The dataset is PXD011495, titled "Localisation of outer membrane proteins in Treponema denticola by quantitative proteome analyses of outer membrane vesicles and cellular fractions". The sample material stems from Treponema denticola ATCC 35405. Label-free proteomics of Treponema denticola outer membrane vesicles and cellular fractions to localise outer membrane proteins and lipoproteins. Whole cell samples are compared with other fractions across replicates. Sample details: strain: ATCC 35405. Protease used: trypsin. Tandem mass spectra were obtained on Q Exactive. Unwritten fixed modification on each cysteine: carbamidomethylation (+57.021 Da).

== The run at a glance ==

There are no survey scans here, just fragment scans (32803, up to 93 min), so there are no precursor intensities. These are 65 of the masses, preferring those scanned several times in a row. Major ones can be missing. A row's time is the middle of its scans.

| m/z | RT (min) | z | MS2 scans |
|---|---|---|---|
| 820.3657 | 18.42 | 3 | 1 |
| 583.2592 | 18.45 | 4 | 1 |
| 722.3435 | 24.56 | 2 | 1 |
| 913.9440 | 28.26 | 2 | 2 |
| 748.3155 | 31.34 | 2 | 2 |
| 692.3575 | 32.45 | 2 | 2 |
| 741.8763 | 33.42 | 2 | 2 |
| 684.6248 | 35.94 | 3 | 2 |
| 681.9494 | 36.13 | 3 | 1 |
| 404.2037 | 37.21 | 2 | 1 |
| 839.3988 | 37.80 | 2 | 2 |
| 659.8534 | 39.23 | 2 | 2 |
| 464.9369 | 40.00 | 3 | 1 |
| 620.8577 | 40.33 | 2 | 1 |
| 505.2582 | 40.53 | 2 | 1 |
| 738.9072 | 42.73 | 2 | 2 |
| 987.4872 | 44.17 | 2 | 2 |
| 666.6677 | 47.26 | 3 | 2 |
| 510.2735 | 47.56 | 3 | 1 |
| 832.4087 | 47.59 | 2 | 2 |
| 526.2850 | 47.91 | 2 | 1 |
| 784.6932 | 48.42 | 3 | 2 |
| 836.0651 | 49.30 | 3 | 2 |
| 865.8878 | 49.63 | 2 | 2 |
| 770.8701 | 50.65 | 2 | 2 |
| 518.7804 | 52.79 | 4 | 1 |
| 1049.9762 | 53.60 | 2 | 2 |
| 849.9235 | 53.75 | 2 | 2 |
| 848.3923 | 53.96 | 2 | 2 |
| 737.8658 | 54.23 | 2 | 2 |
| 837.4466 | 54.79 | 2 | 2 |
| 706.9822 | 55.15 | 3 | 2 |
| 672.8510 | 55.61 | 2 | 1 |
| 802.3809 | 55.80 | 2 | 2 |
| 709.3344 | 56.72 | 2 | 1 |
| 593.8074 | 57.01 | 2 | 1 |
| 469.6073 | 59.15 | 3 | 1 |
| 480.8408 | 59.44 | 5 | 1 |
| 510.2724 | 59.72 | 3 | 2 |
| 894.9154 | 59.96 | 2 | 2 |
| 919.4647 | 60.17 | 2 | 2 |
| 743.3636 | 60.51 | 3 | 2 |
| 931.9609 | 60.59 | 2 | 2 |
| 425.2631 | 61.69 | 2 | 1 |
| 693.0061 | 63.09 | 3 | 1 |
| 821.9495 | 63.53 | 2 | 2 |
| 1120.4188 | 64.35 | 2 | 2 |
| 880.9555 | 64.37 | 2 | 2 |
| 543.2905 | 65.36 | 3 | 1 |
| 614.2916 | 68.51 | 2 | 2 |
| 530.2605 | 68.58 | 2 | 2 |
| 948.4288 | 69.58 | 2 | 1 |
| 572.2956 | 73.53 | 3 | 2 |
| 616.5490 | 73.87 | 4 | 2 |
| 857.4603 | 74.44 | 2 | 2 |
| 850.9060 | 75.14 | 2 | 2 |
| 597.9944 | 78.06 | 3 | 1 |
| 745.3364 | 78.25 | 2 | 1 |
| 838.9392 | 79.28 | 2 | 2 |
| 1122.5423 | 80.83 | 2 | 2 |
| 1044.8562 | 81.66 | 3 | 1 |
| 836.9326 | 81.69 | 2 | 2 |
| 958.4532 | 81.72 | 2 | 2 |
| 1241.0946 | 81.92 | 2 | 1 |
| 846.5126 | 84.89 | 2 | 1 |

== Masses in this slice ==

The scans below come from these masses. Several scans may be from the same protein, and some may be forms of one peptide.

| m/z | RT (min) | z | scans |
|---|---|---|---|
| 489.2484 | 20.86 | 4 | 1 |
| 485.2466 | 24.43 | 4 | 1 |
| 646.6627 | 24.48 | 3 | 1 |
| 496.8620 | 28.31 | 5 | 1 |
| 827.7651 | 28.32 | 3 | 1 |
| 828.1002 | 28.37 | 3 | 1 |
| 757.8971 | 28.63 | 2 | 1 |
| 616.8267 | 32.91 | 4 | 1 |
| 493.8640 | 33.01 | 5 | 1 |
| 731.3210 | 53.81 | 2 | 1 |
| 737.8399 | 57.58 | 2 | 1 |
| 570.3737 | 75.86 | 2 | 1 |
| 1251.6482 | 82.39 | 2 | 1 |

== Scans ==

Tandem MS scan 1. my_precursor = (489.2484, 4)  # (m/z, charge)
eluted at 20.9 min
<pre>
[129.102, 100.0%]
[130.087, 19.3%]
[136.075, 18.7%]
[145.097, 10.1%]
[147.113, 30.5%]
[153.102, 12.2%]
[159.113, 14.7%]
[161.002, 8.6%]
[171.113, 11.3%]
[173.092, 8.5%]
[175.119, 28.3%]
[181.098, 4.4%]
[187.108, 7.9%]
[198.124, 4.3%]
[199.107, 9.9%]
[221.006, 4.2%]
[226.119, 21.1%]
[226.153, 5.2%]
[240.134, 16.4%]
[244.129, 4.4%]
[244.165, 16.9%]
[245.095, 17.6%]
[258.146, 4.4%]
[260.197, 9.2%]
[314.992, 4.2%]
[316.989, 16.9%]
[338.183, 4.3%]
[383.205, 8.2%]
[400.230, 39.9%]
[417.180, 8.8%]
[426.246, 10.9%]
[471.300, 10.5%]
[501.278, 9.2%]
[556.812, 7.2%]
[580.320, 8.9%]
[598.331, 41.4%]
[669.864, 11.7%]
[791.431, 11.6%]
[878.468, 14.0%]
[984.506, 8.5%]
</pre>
Peptide call: PM(+15.99)TAAEPQKEEKPTPQR
Assignment confidence: 98%
Close rivals: -
From: Protein-glutamate methylesterase/protein-glutamine glutaminase (cheB, P62646)
Fragment ions:
175.119,y1
181.098,b2-64
226.119,int TAA-18
244.129,int TAA
245.095,b2
383.205,y3-17
400.230,y3
417.180,b4
501.278,y4
556.812,y9^2
580.320,y5-18
598.331,y5
984.506,y8

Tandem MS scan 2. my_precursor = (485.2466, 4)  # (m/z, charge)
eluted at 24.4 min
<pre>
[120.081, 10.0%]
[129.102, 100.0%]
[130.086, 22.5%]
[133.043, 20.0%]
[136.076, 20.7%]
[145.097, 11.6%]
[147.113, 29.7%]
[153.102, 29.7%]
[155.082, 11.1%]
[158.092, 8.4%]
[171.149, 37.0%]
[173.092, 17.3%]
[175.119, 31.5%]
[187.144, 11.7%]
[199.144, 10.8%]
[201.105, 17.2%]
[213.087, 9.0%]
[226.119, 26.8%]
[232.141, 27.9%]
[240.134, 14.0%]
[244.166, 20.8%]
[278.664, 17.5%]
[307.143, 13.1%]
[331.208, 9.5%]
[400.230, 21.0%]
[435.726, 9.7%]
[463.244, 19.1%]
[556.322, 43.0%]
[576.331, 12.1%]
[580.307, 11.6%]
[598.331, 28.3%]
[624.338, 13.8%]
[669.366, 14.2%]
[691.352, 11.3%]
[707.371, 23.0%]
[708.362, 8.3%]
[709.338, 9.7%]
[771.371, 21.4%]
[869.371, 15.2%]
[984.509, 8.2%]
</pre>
Compared with scan 1, this peptide measures about 16.01 Da lighter. Shared peaks include scan 1's y1, y3, y5 and y8.
Peptide call: PMTAAEPQKEEKPTPQR
Assignment confidence: 70%
Close rivals: -
From: Protein-glutamate methylesterase/protein-glutamine glutaminase (cheB, P62646), if the peptide is right
Fragment ions:
158.092,y1-17
175.119,y1
201.105,a2
400.230,y3
598.331,y5
669.366,y11^2
984.509,y8

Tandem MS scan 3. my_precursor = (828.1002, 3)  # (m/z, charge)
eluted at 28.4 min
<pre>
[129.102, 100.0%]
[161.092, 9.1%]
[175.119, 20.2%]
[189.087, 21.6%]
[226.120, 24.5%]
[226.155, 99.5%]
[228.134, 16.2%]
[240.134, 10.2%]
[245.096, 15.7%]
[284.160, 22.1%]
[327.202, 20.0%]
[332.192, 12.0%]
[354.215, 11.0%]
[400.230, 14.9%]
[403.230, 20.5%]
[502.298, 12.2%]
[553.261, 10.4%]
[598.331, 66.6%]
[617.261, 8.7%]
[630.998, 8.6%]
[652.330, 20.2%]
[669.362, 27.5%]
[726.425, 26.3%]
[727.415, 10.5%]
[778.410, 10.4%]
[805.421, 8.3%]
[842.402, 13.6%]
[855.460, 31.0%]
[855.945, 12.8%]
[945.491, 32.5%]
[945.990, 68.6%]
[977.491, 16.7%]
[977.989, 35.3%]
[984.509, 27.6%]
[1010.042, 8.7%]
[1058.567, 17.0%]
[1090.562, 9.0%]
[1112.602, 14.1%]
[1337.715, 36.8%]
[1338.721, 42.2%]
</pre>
Peptide call: STIPKPM(+15.99)TAAEPQKEEKPTPQR via the M+2 peak
Assignment confidence: 90%
Close rivals: -
From: Protein-glutamate methylesterase/protein-glutamine glutaminase (cheB, P62646)
Fragment ions:
161.092,a2
175.119,y1
189.087,b2
284.160,b3-18
327.202,int KPT
354.215,int PQK
400.230,y3
598.331,y5
617.261,int PM(+15.99)TAAE
669.362,y11^2
726.425,y6
855.460,y7
945.491,y17-64^2
945.990,y17-64^2 isotope
977.491,y17^2
977.989,y17^2 isotope
984.509,y8
1112.602,y9
1337.715,y11
1338.721,y11 isotope

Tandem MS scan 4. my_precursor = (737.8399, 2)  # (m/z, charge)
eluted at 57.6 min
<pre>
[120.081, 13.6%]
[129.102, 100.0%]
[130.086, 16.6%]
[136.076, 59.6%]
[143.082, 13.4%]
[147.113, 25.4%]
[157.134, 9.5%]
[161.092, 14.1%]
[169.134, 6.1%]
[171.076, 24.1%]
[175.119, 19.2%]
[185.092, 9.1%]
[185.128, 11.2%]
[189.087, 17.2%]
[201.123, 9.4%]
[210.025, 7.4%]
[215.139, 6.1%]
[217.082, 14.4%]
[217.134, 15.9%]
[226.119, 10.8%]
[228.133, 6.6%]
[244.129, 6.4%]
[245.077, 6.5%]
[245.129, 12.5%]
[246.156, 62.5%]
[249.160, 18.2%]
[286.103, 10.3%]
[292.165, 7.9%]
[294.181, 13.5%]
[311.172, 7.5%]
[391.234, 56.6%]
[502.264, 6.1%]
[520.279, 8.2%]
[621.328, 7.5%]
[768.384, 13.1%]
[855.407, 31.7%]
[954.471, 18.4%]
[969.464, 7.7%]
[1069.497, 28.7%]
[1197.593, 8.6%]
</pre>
Peptide call: STDTTNSFSE(+14.02)PFK
Assignment confidence: 30%
Close rivals: -
From: Protein-glutamate methylesterase/protein-glutamine glutaminase (cheB, P62646), if the peptide is right
Fragment ions:
120.081,immonium F
129.102,y1-18
130.086,y1-17
147.113,y1
161.092,a2
171.076,b2-18
189.087,b2
286.103,b3-18
294.181,y2
391.234,y3
621.328,y5
969.464,y8

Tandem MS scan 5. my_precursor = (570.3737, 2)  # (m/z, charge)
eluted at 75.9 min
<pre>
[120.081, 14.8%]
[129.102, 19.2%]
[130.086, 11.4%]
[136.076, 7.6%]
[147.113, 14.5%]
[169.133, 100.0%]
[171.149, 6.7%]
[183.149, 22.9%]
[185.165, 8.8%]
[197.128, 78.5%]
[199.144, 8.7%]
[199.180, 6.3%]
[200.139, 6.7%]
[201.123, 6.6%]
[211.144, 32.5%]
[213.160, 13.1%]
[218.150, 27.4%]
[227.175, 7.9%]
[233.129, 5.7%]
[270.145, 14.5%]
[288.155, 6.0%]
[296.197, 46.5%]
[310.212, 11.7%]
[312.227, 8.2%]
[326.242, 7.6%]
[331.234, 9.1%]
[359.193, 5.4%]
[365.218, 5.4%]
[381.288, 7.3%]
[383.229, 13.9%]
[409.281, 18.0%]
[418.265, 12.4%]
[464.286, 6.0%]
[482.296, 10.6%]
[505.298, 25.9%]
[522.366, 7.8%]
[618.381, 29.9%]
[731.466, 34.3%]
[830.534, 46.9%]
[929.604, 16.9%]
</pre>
Peptide call: IPVVILSSIAK
Assignment confidence: 99%
Close rivals: -
From: Protein-glutamate methylesterase/protein-glutamine glutaminase (cheB, P62646)
Fragment ions:
129.102,y1-18
130.086,y1-17
147.113,y1
169.133,int PV-28
171.149,int VV-28
183.149,a2
185.165,int VI-28
197.128,int PV
199.144,int VV
199.180,int IL-28
200.139,y2-18
201.123,y2-17
211.144,b2
213.160,int VI
218.150,y2
227.175,int IL
270.145,int LSS-18
288.155,int LSS
296.197,int PVV
310.212,b3
312.227,int VVI
326.242,int VIL
331.234,y3
359.193,int SSIA
381.288,a4
409.281,b4
418.265,y4
505.298,y5
522.366,b5
618.381,y6
731.466,y7
830.534,y8
929.604,y9

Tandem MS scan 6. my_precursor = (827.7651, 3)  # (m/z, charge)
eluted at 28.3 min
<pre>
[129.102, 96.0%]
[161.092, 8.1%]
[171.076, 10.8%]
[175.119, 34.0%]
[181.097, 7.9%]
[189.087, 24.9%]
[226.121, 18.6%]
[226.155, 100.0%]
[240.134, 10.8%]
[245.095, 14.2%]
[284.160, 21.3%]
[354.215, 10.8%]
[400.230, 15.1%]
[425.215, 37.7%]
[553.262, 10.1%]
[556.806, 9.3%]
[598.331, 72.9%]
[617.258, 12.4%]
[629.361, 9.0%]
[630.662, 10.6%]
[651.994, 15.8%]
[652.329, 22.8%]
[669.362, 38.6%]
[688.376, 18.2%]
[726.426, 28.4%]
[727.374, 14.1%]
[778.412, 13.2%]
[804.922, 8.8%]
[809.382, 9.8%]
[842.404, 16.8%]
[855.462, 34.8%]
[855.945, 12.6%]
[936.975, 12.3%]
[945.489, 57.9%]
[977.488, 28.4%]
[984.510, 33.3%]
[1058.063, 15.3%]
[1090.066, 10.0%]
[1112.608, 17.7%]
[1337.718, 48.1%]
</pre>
Peptide call: STIPKPM(+15.99)TAAEPQKEEKPTPQR via the M+1 peak
Assignment confidence: 98%
Close rivals: -
From: Protein-glutamate methylesterase/protein-glutamine glutaminase (cheB, P62646)
Fragment ions:
161.092,a2
171.076,b2-18
175.119,y1
189.087,b2
226.121,int PQ
226.155,int PK
245.095,int PM(+15.99)
284.160,b3-18
354.215,int PQK
400.230,y3
556.806,y9^2
598.331,y5
617.258,int PM(+15.99)TAAE
669.362,y11^2
726.426,y6
804.922,y14^2
855.462,y7
945.489,y17-64^2
977.488,y17^2
984.510,y8
1058.063,y19-64^2
1090.066,y19^2
1112.608,y9
1337.718,y11

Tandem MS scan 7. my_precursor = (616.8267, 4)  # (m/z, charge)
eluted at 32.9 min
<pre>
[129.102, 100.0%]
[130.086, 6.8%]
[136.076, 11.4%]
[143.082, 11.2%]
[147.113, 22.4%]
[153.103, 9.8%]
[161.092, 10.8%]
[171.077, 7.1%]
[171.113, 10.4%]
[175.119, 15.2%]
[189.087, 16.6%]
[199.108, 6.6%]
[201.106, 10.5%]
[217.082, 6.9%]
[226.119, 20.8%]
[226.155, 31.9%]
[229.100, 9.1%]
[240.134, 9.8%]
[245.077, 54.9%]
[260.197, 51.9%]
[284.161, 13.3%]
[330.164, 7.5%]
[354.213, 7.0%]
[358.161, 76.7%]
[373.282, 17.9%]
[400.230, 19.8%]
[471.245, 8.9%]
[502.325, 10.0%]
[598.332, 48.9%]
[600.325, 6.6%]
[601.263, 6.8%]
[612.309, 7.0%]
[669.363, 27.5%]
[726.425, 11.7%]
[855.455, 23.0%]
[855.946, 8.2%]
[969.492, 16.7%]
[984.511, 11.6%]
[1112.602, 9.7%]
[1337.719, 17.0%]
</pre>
Relative to scan 1, the neutral mass is about 510.31 Da heavier. The peaks in common include that scan's y1, y3, y5 and y8.
Peptide call: STIPKPMTAAEPQKEEKPTPQR
Assignment confidence: 90%
Close rivals: -
From: Protein-glutamate methylesterase/protein-glutamine glutaminase (cheB, P62646)
Fragment ions:
161.092,a2
171.077,b2-18
175.119,y1
189.087,b2
284.161,b3-18
354.213,int PQK
400.230,y3
598.332,y5
601.263,int PMTAAE
669.363,y11^2
726.425,y6
969.492,y17^2
984.511,y8
1112.602,y9
1337.719,y11

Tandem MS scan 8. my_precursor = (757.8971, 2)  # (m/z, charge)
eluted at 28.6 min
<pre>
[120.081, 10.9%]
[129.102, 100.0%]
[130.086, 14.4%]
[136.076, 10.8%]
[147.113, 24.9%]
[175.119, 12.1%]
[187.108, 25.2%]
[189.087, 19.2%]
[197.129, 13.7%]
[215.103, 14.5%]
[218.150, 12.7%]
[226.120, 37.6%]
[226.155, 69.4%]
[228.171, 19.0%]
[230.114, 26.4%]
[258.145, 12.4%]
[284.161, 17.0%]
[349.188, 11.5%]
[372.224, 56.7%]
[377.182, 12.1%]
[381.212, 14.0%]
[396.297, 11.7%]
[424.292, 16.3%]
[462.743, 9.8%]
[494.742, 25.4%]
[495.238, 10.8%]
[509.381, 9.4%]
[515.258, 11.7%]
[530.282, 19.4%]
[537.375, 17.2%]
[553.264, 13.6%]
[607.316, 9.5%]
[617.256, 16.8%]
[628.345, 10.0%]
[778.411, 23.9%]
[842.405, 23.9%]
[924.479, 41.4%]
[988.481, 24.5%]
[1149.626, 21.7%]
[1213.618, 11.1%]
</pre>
Peptide call: STIPKPM(+15.99)TAAEPQK
Assignment confidence: 90%
Close rivals: -
From: Protein-glutamate methylesterase/protein-glutamine glutaminase (cheB, P62646)
Fragment ions:
129.102,y1-18
130.086,y1-17
147.113,y1
189.087,b2
258.145,y2-17
284.161,b3-18
372.224,y3
381.212,b4-18
462.743,y9-64^2
494.742,y9^2
607.316,y11^2
617.256,int PM(+15.99)TAAE
924.479,y9-64
988.481,y9
1149.626,y11-64
1213.618,y11

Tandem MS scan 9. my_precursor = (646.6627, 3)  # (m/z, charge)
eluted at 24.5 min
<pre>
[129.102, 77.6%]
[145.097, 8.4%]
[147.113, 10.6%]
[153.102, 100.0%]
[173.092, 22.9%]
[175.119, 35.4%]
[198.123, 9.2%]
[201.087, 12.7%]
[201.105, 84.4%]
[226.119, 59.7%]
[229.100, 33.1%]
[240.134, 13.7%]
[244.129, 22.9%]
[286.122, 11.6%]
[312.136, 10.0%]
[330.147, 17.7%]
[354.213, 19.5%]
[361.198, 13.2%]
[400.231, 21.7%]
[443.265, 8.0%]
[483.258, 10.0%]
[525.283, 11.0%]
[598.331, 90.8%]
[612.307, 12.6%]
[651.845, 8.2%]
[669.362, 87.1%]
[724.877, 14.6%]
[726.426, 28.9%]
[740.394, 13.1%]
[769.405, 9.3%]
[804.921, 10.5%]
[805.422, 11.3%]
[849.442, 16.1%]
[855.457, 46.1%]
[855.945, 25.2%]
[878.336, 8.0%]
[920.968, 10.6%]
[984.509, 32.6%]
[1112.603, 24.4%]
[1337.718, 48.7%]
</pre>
Relative to scan 1, this peptide measures about 16.00 Da lighter. The peaks in common include that scan's y1, y3, y5 and y8. Shifted by that mass: scan 1's b2 to 229.100.
Peptide call: PMTAAEPQKEEKPTPQR
Assignment confidence: 99%
Close rivals: -
From: Protein-glutamate methylesterase/protein-glutamine glutaminase (cheB, P62646)
Fragment ions:
145.097,int TA-28
173.092,int TA
175.119,y1
198.123,int PQ-28
201.087,int AE
201.105,a2
226.119,int PQ
229.100,b2
244.129,int TAA
312.136,b3-18
330.147,b3
354.213,int PQK
400.231,y3
483.258,int EPQK
598.331,y5
669.362,y11^2
724.877,y12-18^2
726.426,y6
740.394,int PQKEEK
769.405,y13^2
804.921,y14^2
805.422,y14^2 isotope
920.968,y16^2
984.509,y8
1112.603,y9
1337.718,y11

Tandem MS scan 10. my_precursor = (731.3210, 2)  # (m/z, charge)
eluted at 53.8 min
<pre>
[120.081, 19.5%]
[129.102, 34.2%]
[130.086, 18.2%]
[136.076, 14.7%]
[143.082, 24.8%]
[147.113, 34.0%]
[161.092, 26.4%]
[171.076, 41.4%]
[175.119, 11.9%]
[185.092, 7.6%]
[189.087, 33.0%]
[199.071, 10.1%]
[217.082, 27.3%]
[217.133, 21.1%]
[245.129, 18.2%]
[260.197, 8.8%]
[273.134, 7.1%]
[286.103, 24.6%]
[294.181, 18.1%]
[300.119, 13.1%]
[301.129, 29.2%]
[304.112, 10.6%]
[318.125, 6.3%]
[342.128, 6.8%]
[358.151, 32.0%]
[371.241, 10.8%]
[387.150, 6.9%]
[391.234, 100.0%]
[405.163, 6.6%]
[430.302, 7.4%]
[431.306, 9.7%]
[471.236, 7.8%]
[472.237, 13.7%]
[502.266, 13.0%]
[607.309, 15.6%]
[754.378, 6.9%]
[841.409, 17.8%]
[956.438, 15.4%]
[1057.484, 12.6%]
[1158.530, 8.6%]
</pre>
Peptide call: STDTTN(+0.98)SFSEPFK
Assignment confidence: 99%
Close rivals: -
From: Protein-glutamate methylesterase/protein-glutamine glutaminase (cheB, P62646)
Fragment ions:
120.081,immonium F
129.102,y1-18
130.086,y1-17
147.113,y1
161.092,a2
171.076,b2-18
189.087,b2
199.071,int TD-18
217.082,int TD
217.133,int PF-28
245.129,int PF
286.103,b3-18
294.181,y2
304.112,b3
387.150,b4-18
391.234,y3
405.163,b4
502.266,y4-18
607.309,y5
754.378,y6
841.409,y7
956.438,y8
1057.484,y9
1158.530,y10

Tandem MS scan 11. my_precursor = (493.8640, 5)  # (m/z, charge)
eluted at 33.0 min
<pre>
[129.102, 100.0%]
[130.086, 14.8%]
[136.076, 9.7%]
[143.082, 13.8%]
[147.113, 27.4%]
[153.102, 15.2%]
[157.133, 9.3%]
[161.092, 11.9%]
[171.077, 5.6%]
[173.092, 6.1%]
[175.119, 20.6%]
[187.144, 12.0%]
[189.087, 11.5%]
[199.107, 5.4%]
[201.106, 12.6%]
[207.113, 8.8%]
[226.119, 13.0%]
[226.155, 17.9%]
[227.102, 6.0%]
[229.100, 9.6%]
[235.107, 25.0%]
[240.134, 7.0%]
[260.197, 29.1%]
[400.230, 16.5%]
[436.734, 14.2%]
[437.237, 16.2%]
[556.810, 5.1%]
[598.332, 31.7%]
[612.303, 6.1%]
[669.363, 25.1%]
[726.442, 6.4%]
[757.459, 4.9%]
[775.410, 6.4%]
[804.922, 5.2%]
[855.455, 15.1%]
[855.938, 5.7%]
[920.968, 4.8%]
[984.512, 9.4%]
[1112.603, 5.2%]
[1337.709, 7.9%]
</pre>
Peptide call: STIPKPMTAAEPQKEEKPTPQR via the M+1 peak
Assignment confidence: 90%
Close rivals: -
From: Protein-glutamate methylesterase/protein-glutamine glutaminase (cheB, P62646)
Fragment ions:
161.092,a2
171.077,b2-18
175.119,y1
189.087,b2
400.230,y3
556.810,y9^2
598.332,y5
612.303,int PQKEE
669.363,y11^2
804.922,y14^2
920.968,y16^2
984.512,y8
1112.603,y9
1337.709,y11

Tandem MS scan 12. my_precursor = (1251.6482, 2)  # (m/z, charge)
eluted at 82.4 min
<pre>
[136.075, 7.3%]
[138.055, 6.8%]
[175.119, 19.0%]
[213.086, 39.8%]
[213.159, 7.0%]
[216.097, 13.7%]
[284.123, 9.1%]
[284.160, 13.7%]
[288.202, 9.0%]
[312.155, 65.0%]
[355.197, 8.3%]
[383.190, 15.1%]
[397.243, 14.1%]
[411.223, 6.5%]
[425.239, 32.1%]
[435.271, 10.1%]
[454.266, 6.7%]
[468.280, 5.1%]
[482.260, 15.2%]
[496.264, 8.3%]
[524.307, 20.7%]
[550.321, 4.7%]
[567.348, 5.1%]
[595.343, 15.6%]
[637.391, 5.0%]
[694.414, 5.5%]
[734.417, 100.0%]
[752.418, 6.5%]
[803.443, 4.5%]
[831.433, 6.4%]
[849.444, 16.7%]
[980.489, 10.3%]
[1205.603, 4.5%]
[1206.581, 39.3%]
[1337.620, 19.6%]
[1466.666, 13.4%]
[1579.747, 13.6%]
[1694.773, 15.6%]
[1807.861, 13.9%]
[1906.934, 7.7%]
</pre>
Peptide call: VAPDVIVLDLEMPEMN(+0.98)GIEFLR via the M+1 peak
Assignment confidence: 90%
Close rivals: -
From: Protein-glutamate methylesterase/protein-glutamine glutaminase (cheB, P62646)
Fragment ions:
175.119,y1
213.086,int PD
213.159,int VI
284.123,int APD
288.202,y2
312.155,int PDV
355.197,a4
383.190,b4
425.239,int PDVI
435.271,y3
454.266,a5
482.260,b5
524.307,int PDVIV
567.348,a6
595.343,b6
637.391,int PDVIVL
694.414,b7
734.417,y6
831.433,y7-18
849.444,y7
980.489,y8
1206.581,y10
1337.620,y11
1466.666,y12
1579.747,y13
1694.773,y14
1807.861,y15
1906.934,y16

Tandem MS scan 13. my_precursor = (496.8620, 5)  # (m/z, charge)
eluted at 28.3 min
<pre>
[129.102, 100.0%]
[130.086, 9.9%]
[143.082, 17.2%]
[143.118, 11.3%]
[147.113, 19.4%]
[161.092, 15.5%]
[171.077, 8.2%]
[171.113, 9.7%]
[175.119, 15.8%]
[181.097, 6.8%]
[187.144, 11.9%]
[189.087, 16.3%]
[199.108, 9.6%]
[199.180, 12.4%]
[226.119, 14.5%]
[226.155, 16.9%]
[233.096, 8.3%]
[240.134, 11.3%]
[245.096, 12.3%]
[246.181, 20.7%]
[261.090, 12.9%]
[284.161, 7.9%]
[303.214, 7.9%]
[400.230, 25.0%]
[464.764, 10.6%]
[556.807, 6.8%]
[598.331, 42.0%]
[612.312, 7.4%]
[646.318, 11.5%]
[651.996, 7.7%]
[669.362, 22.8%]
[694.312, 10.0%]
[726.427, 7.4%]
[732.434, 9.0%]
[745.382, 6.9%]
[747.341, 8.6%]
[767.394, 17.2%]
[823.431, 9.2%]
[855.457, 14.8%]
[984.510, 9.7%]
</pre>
Relative to scan 7, the neutral mass is about 16.00 Da heavier. Recurring here: scan 7's b2, y1, y3, y5, y6, y8 and y11^2.
Peptide call: STIPKPM(+15.99)TAAEPQKEEKPTPQR
Assignment confidence: 90%
Close rivals: -
From: Protein-glutamate methylesterase/protein-glutamine glutaminase (cheB, P62646)
Fragment ions:
161.092,a2
171.077,b2-18
175.119,y1
189.087,b2
284.161,b3-18
400.230,y3
556.807,y9^2
598.331,y5
651.996,y17^3
669.362,y11^2
726.427,y6
984.510,y8

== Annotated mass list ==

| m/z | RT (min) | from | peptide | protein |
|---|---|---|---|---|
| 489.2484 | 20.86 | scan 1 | PM(+15.99)TAAEPQKEEKPTPQR | cheB |
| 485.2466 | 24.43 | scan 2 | PMTAAEPQKEEKPTPQR (uncertain) | cheB, if the peptide is right |
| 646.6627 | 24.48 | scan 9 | PMTAAEPQKEEKPTPQR | cheB |
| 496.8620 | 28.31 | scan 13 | STIPKPM(+15.99)TAAEPQKEEKPTPQR | cheB |
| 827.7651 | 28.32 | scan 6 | STIPKPM(+15.99)TAAEPQKEEKPTPQR via the M+1 peak | cheB |
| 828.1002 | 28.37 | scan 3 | STIPKPM(+15.99)TAAEPQKEEKPTPQR via the M+2 peak | cheB |
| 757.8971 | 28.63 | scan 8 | STIPKPM(+15.99)TAAEPQK | cheB |
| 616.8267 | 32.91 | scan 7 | STIPKPMTAAEPQKEEKPTPQR | cheB |
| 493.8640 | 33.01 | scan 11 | STIPKPMTAAEPQKEEKPTPQR via the M+1 peak | cheB |
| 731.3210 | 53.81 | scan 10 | STDTTN(+0.98)SFSEPFK | cheB |
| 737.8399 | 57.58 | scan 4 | STDTTNSFSE(+14.02)PFK (only a guess) | cheB, if the peptide is right |
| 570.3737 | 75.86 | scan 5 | IPVVILSSIAK | cheB |
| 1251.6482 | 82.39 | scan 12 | VAPDVIVLDLEMPEMN(+0.98)GIEFLR via the M+1 peak | cheB |

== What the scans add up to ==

- Scans 1, 3, 5, 6, 7, 8, 9, 10, 11, 12 and 13: 6 peptides of Protein-glutamate methylesterase/protein-glutamine glutaminase (cheB, P62646). These scans cover residues 48-69, 78-88 and 143-177 of its 372 residues. Scans 2 and 4 may belong here too.